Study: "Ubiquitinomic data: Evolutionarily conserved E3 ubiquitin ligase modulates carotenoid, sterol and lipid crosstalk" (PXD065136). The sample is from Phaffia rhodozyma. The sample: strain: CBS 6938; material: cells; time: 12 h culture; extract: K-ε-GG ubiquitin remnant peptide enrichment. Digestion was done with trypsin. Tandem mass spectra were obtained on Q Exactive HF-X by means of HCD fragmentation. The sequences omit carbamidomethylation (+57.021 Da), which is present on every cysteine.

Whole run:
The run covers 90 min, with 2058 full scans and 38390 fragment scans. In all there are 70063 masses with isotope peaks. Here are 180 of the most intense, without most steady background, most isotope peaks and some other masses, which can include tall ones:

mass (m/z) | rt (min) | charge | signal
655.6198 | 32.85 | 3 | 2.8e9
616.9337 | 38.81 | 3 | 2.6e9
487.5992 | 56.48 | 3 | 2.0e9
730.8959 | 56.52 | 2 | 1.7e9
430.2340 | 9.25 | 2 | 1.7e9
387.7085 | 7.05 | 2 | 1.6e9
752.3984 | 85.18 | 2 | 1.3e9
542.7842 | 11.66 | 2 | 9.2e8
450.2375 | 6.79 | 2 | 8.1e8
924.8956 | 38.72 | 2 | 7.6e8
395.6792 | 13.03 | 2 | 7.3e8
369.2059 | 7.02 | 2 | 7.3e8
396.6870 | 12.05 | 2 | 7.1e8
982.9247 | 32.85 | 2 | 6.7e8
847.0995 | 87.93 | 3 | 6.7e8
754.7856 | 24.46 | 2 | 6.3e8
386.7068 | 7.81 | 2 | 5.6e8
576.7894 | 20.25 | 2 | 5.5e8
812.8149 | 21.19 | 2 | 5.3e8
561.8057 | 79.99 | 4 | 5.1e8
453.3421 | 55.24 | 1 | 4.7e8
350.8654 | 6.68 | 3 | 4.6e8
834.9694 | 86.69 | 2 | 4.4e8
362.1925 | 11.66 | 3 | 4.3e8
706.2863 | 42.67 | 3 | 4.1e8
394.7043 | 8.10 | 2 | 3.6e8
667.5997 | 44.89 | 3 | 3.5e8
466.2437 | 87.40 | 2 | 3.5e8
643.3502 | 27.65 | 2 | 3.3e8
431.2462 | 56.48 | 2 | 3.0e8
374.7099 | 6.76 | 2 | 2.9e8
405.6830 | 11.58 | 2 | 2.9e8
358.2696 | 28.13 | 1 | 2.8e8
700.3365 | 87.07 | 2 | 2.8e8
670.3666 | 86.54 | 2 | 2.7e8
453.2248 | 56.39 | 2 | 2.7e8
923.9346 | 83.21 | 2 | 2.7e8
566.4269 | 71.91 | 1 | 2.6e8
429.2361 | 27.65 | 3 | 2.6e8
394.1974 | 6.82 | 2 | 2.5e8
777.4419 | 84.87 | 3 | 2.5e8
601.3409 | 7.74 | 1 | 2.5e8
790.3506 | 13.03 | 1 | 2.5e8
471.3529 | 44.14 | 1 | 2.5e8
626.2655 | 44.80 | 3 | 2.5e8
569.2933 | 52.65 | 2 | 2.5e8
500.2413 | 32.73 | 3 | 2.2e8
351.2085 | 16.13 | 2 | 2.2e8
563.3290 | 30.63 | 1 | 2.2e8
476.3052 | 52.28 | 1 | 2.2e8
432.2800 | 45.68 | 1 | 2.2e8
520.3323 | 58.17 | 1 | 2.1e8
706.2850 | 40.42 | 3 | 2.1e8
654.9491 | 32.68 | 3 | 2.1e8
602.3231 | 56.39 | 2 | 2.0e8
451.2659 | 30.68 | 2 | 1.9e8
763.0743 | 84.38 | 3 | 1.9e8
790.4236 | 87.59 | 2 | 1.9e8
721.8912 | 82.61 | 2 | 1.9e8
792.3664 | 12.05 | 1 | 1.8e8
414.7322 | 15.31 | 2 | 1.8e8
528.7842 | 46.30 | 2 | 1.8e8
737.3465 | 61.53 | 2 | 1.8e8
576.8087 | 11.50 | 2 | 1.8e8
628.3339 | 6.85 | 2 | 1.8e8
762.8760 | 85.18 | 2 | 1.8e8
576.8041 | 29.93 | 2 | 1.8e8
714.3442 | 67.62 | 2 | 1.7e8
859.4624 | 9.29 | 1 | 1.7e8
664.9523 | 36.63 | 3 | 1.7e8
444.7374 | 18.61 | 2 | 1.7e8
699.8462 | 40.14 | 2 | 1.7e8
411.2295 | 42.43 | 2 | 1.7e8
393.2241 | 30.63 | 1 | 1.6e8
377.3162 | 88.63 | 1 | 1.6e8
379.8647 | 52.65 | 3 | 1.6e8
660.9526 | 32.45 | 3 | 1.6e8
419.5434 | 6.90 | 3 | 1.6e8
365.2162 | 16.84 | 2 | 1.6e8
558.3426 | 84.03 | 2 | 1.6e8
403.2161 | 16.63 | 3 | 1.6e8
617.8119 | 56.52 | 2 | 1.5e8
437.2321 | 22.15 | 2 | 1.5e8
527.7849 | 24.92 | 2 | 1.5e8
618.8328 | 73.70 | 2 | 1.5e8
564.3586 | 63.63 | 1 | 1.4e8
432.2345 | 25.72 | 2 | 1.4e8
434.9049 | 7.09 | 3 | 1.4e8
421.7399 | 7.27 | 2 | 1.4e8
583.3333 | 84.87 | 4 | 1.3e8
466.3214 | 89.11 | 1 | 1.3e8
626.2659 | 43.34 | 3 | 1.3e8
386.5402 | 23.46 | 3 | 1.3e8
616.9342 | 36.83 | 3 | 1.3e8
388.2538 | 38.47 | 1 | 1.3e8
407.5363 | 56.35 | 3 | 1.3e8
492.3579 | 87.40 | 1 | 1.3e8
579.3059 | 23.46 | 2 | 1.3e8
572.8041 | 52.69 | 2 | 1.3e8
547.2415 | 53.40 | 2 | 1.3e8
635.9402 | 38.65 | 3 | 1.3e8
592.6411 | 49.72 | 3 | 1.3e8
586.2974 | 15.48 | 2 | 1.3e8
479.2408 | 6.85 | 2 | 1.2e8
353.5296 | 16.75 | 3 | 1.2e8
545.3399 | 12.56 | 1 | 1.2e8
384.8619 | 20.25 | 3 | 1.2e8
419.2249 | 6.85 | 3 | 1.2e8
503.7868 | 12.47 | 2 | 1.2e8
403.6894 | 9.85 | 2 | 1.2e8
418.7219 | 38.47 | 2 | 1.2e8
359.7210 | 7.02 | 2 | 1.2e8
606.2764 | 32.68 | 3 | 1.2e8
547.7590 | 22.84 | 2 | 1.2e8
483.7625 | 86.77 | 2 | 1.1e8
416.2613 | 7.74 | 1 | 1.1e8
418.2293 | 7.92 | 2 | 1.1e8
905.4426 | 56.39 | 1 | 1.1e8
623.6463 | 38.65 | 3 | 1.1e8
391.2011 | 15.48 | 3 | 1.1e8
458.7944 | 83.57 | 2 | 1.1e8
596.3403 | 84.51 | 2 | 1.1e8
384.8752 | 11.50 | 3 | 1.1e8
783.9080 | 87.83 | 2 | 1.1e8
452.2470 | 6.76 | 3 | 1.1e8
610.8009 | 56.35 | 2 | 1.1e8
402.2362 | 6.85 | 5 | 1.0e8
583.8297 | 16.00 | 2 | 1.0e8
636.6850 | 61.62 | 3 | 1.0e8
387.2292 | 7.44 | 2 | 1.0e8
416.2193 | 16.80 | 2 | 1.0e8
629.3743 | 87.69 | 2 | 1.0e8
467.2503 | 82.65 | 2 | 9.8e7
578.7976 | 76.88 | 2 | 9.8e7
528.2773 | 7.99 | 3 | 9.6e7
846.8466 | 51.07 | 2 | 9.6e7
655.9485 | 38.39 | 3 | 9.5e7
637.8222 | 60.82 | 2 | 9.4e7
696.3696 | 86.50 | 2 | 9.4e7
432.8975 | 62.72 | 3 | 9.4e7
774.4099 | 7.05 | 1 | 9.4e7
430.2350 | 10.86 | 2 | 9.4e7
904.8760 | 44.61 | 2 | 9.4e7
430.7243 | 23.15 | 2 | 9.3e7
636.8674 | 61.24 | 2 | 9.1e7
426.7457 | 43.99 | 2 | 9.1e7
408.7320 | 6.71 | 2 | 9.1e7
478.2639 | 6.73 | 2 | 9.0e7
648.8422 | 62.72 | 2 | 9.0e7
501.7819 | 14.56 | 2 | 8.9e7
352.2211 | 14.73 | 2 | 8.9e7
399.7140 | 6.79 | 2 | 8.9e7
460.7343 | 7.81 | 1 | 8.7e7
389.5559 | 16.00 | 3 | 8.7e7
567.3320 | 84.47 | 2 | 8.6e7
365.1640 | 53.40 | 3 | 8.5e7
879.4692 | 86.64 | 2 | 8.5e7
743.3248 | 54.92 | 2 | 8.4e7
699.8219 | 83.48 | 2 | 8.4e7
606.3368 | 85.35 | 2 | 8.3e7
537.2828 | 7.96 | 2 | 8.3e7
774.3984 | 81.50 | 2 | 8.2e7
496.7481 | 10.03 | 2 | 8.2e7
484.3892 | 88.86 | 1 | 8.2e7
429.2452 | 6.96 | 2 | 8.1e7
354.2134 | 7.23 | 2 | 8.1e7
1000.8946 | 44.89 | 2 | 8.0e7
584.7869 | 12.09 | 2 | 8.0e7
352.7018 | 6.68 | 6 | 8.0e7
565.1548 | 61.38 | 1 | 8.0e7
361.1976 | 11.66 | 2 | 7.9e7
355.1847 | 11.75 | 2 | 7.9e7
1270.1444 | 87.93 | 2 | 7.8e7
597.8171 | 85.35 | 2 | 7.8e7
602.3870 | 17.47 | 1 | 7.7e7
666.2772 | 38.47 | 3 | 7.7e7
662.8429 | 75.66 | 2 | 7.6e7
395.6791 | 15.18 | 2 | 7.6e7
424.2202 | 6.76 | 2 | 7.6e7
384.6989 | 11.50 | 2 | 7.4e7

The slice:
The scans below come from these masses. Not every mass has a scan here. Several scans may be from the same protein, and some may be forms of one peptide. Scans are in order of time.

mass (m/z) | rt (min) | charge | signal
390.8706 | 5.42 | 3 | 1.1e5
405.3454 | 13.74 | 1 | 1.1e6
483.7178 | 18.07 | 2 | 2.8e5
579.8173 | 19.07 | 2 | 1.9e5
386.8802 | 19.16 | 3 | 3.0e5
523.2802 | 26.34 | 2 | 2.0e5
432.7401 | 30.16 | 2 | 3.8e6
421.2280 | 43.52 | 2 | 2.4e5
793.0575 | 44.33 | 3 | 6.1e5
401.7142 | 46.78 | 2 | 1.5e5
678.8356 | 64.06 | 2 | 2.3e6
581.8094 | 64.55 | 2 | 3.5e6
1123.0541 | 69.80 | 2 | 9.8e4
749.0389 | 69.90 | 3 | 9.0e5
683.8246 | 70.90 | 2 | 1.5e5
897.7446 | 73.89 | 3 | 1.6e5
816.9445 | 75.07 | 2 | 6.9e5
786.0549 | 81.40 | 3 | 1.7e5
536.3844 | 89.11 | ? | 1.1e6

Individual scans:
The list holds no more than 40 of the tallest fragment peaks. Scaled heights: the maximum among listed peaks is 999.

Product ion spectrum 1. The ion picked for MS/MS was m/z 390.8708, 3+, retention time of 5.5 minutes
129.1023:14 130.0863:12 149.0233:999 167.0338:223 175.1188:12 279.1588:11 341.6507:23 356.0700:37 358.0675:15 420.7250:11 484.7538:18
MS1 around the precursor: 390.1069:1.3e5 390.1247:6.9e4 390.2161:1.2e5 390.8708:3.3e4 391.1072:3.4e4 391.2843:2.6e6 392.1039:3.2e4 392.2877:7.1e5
Ion assignments: y1 = 175.1188 | y7 2+ = 420.7250 | y8 2+ = 484.7538
Likeliest peptide: TTQTSHRPSR
How sure: good, 90%
Other candidates: none
From: Uncharacterized protein (A0A0F7SKA5, Phaffia rhodozyma)

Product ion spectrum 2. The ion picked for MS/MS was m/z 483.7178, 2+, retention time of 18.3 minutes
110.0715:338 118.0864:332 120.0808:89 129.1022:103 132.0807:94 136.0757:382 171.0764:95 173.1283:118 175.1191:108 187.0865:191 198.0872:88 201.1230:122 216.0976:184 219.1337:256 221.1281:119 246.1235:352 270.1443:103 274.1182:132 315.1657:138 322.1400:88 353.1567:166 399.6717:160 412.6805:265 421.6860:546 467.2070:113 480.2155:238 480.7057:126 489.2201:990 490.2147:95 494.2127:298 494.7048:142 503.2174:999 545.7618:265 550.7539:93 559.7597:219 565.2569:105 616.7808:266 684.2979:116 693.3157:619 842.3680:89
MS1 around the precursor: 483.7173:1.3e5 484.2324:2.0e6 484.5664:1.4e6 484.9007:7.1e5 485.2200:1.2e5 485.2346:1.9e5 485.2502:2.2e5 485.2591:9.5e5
Ion assignments: y1 = 175.1191 | a2 = 246.1235 | b2 = 274.1182 | y5 = 565.2569 | y7 = 693.3157
Likeliest peptide: SWGASSESR
How sure: good, 90%
Other candidates: none
From: Microfibrillar-associated protein MFAP1 (A0A0F7SL04, Phaffia rhodozyma)

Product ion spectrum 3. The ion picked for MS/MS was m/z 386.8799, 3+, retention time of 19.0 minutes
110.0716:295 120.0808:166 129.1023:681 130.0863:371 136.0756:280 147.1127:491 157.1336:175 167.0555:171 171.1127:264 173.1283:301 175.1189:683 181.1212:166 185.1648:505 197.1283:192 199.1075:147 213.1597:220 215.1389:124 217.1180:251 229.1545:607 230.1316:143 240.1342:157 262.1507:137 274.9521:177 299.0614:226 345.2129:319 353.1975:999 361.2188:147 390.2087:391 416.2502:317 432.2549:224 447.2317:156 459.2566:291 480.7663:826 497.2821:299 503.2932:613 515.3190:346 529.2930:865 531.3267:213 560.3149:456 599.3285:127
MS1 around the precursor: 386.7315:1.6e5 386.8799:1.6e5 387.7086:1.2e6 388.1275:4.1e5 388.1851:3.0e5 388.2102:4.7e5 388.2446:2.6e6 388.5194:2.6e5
Ion assignments: imm F = 120.0808 | y1-H2O = 129.1023 | y1-NH3 = 130.0863 | y1 = 147.1127 | a2 = 171.1127 | b2 = 199.1075 | y5 2+ = 230.1316 | y10 3+ = 353.1975 | y5 = 459.2566 | y9 2+ = 480.7663 | y10 2+ = 529.2930 | b5 = 599.3285
Likeliest peptide: TPFRPTPGSAK
How sure: firm, 99%
Other candidates: none
From: Uncharacterized protein (A0A0F7SKA5, Phaffia rhodozyma)

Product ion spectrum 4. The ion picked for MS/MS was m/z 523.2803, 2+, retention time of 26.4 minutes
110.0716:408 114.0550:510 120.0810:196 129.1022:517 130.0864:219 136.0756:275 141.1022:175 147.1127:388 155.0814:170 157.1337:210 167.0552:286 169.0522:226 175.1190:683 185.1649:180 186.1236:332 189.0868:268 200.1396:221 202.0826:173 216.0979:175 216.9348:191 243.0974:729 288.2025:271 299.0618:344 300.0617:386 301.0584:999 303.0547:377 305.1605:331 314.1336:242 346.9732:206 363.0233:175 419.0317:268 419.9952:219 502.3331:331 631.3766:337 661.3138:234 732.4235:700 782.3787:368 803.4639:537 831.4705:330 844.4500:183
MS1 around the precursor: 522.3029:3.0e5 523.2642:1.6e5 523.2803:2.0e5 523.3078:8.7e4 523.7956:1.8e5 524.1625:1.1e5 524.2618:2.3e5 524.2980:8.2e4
Ion assignments: b1 = 114.0550 | y1-H2O = 129.1022 | y1-NH3 = 130.0864 | y1 = 147.1127 | b2 = 243.0974 | b3 = 314.1336 | y3 = 502.3331 | y4 = 631.3766 | y5 = 732.4235 | y6 = 803.4639
Likeliest peptide: (ac)-AEATEK(gg)IK
How sure: firm, 99%
Other candidates: none
From: Preprotein translocase, gamma subunit (A0A0F7SEE3, Phaffia rhodozyma)

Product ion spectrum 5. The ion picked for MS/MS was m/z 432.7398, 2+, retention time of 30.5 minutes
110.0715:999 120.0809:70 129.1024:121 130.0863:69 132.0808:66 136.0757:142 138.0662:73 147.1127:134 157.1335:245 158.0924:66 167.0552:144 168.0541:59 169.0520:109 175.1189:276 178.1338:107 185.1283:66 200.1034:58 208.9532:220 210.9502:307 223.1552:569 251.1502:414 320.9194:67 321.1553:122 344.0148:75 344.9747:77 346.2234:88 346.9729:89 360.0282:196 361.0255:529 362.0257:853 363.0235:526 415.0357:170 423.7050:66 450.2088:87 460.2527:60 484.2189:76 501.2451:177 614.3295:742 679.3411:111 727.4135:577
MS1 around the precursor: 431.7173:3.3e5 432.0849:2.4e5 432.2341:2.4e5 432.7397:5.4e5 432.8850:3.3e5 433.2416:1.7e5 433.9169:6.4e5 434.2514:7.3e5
Ion assignments: imm H = 110.0715 | y1-H2O = 129.1024 | y1-NH3 = 130.0863 | y1 = 147.1127 | a2 = 223.1552 | b2 = 251.1502 | y5 = 614.3295 | y6 = 727.4135
Likeliest peptide: HLSDKHK
How sure: speculative, 35%
Other candidates: none
From: Uncharacterized protein (A0A0F7SKA5, Phaffia rhodozyma), if the peptide is right

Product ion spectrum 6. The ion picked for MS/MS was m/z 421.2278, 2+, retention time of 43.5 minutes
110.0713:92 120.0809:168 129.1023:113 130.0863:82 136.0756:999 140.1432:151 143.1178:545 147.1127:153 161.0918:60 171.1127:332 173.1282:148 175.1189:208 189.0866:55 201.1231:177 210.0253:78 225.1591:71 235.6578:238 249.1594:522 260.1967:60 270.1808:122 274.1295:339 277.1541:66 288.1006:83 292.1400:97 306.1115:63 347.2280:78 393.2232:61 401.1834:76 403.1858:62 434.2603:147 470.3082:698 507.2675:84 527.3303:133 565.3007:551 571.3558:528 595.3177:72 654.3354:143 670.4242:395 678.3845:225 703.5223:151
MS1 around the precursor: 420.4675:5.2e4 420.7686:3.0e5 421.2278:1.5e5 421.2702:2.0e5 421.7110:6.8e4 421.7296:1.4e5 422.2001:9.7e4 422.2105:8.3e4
Ion assignments: y1-H2O = 129.1023 | y1-NH3 = 130.0863 | imm Y = 136.0756 | y1 = 147.1127 | a2 = 249.1594 | y2 = 260.1967 | b2 = 277.1541 | int. MSS-H2O = 288.1006 | int. MSS = 306.1115 | y3 = 347.2280 | y4 = 434.2603 | y5 = 565.3007 | y6 = 678.3845
Likeliest peptide: YLMSSIK
How sure: firm, 99%
Other candidates: none
From: Manganese/iron superoxide dismutase, C-terminal (A0A0F7SGF9, Phaffia rhodozyma)

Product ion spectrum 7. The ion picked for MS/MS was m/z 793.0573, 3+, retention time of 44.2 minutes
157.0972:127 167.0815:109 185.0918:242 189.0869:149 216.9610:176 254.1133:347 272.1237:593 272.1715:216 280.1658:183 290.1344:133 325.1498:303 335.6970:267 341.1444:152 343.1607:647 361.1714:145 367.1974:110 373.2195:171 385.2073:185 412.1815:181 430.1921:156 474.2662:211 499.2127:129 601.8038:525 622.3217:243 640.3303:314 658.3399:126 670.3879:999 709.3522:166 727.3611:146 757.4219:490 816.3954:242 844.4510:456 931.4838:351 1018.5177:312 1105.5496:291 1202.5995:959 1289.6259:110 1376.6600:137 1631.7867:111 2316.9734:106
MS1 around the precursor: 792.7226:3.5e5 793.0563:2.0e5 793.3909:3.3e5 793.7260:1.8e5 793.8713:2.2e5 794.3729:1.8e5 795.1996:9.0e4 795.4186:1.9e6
Ion assignments: int. SP-CO = 157.0972 | int. SP-H2O = 167.0815 | int. SP = 185.0918 | b2 = 189.0869 | b3-H2O = 272.1237 | y2 = 272.1715 | b3 = 290.1344 | y6 2+ = 335.6970 | b4-H2O = 343.1607 | b4 = 361.1714 | y3 = 373.2195 | int. PTVS = 385.2073 | int. PSASS = 430.1921 | y4 = 474.2662 | y12 2+ = 601.8038 | b7-H2O = 640.3303 | b7 = 658.3399 | y6 = 670.3879 | b8-H2O = 727.3611 | y7 = 757.4219 | y17 2+ = 816.3954 | y8 = 844.4510 | y9 = 931.4838 | y10 = 1018.5177 | y11 = 1105.5496 | y12 = 1202.5995 | y13 = 1289.6259 | y14 = 1376.6600 | y17 = 1631.7867
Likeliest peptide: TSTAPTVSPSASSPSSSSSPVTTPR as its M+1 isotope
How sure: firm, 99%
Other candidates: none
From: Uncharacterized protein (A0A0F7SSG2, Phaffia rhodozyma)

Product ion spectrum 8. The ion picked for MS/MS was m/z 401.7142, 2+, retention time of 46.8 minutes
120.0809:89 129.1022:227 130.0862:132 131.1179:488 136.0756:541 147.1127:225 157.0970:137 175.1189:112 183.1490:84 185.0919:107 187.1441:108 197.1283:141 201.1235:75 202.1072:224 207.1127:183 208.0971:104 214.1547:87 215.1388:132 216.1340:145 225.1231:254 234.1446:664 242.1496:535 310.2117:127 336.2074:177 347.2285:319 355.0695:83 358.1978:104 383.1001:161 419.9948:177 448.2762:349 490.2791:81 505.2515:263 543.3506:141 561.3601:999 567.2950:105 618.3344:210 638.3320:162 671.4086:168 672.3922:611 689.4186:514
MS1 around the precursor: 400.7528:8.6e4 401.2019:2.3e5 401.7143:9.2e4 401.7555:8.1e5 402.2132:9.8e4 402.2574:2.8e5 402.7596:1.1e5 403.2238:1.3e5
Ion assignments: a2 = 157.0970 | y1 = 175.1189 | b2 = 185.0919 | y6 2+ = 358.1978 | y4 = 505.2515 | y5 = 618.3344
Likeliest peptide: SPLSGWR
How sure: fair, 70%
Other candidates: none
From: Uncharacterized protein (A0A0F7SSF1, Phaffia rhodozyma), if the peptide is right
Probably mixed in: IQLTLSK [z=2] - y1 = 147.1127 | y2 = 234.1446 | b2 = 242.1496 | y3 = 347.2285 | y4 = 448.2762 | y5 = 561.3601 | y6 = 689.4186

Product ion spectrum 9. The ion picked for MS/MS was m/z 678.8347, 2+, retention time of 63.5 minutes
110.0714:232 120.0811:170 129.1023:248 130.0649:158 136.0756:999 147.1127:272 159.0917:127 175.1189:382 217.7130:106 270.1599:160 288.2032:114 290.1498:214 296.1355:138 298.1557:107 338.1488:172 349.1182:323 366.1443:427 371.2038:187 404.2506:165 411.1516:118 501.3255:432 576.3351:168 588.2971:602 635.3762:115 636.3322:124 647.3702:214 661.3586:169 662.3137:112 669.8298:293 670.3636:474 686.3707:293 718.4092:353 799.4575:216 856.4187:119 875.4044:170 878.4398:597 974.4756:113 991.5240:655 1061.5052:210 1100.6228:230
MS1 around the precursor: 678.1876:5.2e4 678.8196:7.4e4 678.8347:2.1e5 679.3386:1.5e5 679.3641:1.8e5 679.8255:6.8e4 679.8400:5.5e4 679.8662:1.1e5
Ion assignments: no ion series assigned
Likeliest peptide: no peptide assigned

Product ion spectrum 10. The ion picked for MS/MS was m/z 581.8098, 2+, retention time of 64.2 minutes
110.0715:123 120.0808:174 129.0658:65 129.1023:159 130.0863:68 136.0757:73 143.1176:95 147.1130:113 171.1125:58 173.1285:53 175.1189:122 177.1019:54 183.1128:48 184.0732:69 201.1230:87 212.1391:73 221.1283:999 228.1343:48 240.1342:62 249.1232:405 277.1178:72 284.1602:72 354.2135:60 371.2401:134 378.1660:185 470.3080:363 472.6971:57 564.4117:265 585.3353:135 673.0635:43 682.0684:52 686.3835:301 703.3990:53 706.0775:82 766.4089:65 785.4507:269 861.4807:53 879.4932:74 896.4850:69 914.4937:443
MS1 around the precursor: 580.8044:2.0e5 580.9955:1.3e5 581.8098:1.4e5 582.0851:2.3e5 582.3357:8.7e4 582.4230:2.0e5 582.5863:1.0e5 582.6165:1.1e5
Ion assignments: imm F = 120.0808 | int. VT-CO = 173.1285 | y1 = 175.1189 | int. VT-H2O = 183.1128 | int. VT = 201.1230 | a2 = 221.1283 | b2 = 249.1232 | int. FE = 277.1178 | y3-NH3 = 354.2135 | y3 = 371.2401 | b3 = 378.1660 | y4 = 470.3080 | y5 = 585.3353 | y6 = 686.3835 | y7 = 785.4507 | y8-H2O = 896.4850 | y8 = 914.4937
Likeliest peptide: TFEVTDVPVR
How sure: firm, 99%
Other candidates: none
From: Coatomer subunit beta' (A0A0F7SM21, Phaffia rhodozyma)

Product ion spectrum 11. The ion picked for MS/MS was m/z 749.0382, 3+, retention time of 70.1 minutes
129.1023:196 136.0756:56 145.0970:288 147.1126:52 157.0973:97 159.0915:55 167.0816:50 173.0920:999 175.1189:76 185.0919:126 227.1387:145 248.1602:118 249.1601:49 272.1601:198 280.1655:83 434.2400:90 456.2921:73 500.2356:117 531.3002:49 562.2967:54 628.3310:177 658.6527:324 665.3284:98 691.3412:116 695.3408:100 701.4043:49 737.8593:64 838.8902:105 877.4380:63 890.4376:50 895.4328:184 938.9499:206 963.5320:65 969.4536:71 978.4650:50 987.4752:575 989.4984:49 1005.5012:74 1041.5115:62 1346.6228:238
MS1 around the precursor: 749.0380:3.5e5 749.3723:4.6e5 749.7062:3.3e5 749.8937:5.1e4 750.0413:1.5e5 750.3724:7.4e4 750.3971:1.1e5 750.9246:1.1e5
Ion assignments: y1-H2O = 129.1023 | a2 = 145.0970 | y1 = 147.1126 | int. PS-CO = 157.0973 | imm W = 159.0915 | int. PS-H2O = 167.0816 | b2 = 173.0920 | int. PS = 185.0919 | y2 = 248.1602 | b3 = 272.1601 | y3 = 434.2400 | int. PSLSD = 500.2356 | y4 = 562.2967 | int. PSLSDK = 628.3310 | y17 3+ = 658.6527 | y5 = 691.3412 | y12 2+ = 737.8593 | y14 2+ = 838.8902 | y7 = 877.4380 | y15 2+ = 895.4328 | y16 2+ = 938.9499 | y17-H2O 2+ = 978.4650 | y17 2+ = 987.4752 | y8 = 1005.5012 | y11 = 1346.6228
Likeliest peptide: TAVPSLSDKPEDQSVEQWTK
How sure: firm, 99%
Other candidates: none
From: Manganese/iron superoxide dismutase, C-terminal (A0A0F7SGF9, Phaffia rhodozyma)

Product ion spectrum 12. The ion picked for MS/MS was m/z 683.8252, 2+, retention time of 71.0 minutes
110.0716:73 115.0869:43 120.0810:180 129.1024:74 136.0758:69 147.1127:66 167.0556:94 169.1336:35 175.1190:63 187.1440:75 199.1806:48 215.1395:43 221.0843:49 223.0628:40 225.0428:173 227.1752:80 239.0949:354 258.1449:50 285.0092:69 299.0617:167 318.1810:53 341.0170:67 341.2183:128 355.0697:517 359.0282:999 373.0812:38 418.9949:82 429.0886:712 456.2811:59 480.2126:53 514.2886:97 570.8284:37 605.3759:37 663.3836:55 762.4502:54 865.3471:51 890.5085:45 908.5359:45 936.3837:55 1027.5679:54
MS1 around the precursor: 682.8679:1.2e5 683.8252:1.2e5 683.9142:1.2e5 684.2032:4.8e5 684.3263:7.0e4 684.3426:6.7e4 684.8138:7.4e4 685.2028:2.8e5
Ion assignments: imm F = 120.0810 | y1 = 175.1190 | b3 = 318.1810 | y8 = 865.3471 | y9 = 936.3837
Likeliest peptide: LGFLASGMDDQGR
How sure: tentative, 55%
Other candidates: none
From: Manganese/iron superoxide dismutase, C-terminal (A0A0F7SGF9, Phaffia rhodozyma), if the peptide is right

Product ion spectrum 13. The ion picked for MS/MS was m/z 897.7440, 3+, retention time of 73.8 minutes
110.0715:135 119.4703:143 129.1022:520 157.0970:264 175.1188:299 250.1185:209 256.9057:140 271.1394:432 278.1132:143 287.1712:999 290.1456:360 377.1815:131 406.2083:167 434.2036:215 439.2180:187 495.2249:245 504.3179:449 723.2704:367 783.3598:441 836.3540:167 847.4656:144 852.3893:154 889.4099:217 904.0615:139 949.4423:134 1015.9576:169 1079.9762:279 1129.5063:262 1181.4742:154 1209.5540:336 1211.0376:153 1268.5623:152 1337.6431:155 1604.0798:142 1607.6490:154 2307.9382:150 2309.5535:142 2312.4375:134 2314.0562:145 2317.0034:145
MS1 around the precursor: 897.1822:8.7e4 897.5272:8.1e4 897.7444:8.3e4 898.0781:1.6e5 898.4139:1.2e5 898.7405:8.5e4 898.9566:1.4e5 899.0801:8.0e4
Ion assignments: imm H = 110.0715 | a2 = 129.1022 | b2 = 157.0970 | y1 = 175.1188 | int. NY-CO = 250.1185 | b3 = 271.1394 | int. NY = 278.1132 | y2 = 290.1456 | int. VNY = 377.1815 | a4 = 406.2083 | b4 = 434.2036 | y6 = 723.2704 | y7 = 836.3540 | y15 2+ = 852.3893 | y8 = 949.4423 | y18 2+ = 1079.9762 | y19 2+ = 1129.5063 | y10 = 1209.5540 | y20 2+ = 1211.0376 | y11 = 1337.6431
Likeliest peptide: GVNYVEYYHGGDKPYLITCGDDR
How sure: firm, 99%
Other candidates: none
From: Coatomer subunit beta' (A0A0F7SM21, Phaffia rhodozyma)

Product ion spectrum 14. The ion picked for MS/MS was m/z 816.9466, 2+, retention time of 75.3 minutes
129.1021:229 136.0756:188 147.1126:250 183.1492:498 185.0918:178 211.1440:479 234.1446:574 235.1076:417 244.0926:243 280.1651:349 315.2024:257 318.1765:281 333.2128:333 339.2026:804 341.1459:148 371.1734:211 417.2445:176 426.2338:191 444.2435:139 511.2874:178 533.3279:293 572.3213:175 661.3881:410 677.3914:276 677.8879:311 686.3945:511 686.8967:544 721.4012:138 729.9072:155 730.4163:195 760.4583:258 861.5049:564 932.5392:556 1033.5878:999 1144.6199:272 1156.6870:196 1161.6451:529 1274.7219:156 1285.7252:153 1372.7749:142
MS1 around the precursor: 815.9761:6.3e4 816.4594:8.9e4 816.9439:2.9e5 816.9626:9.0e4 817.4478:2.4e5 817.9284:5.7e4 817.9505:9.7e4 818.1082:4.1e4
Ion assignments: y1-H2O = 129.1021 | y1 = 147.1126 | int. PL-CO = 183.1492 | int. SP = 185.0918 | int. PL = 211.1440 | y2 = 234.1446 | b3-H2O = 244.0926 | y3-H2O = 315.2024 | y3 = 333.2128 | int. PLQ = 339.2026 | b4-H2O = 341.1459 | int. SPLQ = 426.2338 | int. PLQTA = 511.2874 | y5 = 533.3279 | y11-H2O 2+ = 572.3213 | y6 = 661.3881 | y13-H2O 2+ = 677.3914 | y13-NH3 2+ = 677.8879 | y13 2+ = 686.3945 | y13 2+ isotope = 686.8967 | y14-NH3 2+ = 721.4012 | y14 2+ = 729.9072 | y7 = 760.4583 | y8 = 861.5049 | y9 = 932.5392 | y10 = 1033.5878 | y11-NH3 = 1144.6199 | y11 = 1161.6451 | y12 = 1274.7219
Likeliest peptide: SSSPLQTATVQSLVSK
How sure: firm, 99%
Other candidates: none
From: Manganese/iron superoxide dismutase, C-terminal (A0A0F7SGF9, Phaffia rhodozyma)

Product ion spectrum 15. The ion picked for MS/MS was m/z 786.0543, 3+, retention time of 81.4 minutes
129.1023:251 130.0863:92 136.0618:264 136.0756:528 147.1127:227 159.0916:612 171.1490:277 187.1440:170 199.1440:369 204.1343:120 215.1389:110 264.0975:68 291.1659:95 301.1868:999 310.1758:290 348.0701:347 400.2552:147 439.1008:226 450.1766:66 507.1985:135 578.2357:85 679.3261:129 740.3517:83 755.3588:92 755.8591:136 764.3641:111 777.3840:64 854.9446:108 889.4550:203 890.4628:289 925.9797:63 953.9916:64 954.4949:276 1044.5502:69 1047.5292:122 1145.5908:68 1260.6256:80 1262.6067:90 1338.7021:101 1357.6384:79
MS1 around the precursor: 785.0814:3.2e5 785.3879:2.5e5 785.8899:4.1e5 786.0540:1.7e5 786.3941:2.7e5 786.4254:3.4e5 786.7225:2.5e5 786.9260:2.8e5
Ion assignments: no ion series assigned
Likeliest peptide: unknown
A peptide near this m/z would explain some peaks: VVLDTGSSNLWVPGK [z=2] - y1 = 147.1127 | b2 = 199.1440 | y2 = 204.1343 | y3 = 301.1868 | y4 = 400.2552 | y10 = 1044.5502 | y11 = 1145.5908 | y12 = 1260.6256

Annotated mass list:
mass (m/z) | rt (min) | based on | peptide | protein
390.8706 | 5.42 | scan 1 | TTQTSHRPSR | Uncharacterized protein (A0A0F7SKA5)
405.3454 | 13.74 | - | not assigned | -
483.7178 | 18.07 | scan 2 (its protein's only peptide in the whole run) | SWGASSESR | Microfibrillar-associated protein MFAP1 (A0A0F7SL04) (rests on one peptide)
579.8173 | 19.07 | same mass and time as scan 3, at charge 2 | TPFRPTPGSAK | Uncharacterized protein (A0A0F7SKA5)
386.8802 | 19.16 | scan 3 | TPFRPTPGSAK | Uncharacterized protein (A0A0F7SKA5)
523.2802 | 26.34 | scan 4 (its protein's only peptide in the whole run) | (ac)-AEATEK(gg)IK | Preprotein translocase, gamma subunit (A0A0F7SEE3) (rests on one peptide)
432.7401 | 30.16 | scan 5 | HLSDKHK (only a guess) | Uncharacterized protein (A0A0F7SKA5), if the peptide is right
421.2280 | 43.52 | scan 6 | YLMSSIK | Manganese/iron superoxide dismutase, C-terminal (A0A0F7SGF9)
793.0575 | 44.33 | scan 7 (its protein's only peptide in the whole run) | TSTAPTVSPSASSPSSSSSPVTTPR as its M+1 isotope | Uncharacterized protein (A0A0F7SSG2) (rests on one peptide)
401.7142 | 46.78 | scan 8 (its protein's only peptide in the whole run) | SPLSGWR (uncertain) | Uncharacterized protein (A0A0F7SSF1), if the peptide is right (rests on one peptide)
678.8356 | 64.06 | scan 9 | not assigned | -
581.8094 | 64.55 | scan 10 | TFEVTDVPVR | Coatomer subunit beta' (A0A0F7SM21)
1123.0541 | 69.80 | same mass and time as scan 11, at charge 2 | TAVPSLSDKPEDQSVEQWTK | Manganese/iron superoxide dismutase, C-terminal (A0A0F7SGF9)
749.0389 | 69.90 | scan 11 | TAVPSLSDKPEDQSVEQWTK | Manganese/iron superoxide dismutase, C-terminal (A0A0F7SGF9)
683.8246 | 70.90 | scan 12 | LGFLASGMDDQGR (uncertain) | Manganese/iron superoxide dismutase, C-terminal (A0A0F7SGF9), if the peptide is right
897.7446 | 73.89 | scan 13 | GVNYVEYYHGGDKPYLITCGDDR | Coatomer subunit beta' (A0A0F7SM21)
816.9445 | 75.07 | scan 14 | SSSPLQTATVQSLVSK | Manganese/iron superoxide dismutase, C-terminal (A0A0F7SGF9)
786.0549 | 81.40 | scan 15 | not assigned | -
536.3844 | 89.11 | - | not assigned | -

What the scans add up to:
- Scans 1 and 3: 2 peptides of Uncharacterized protein (A0A0F7SKA5, Phaffia rhodozyma). These scans cover residues 787-796 and 997-1007 of its 1209 residues. Scan 5 may belong here too.
- Scans 6, 11 and 14: 3 peptides of Manganese/iron superoxide dismutase, C-terminal (A0A0F7SGF9, Phaffia rhodozyma). These scans cover residues 102-108 and 114-149 of its 418 residues. Scan 12 may belong here too.
- Scans 10 and 13: 2 peptides of Coatomer subunit beta' (A0A0F7SM21, Phaffia rhodozyma). These scans cover residues 52-61 and 187-209 of its 904 residues.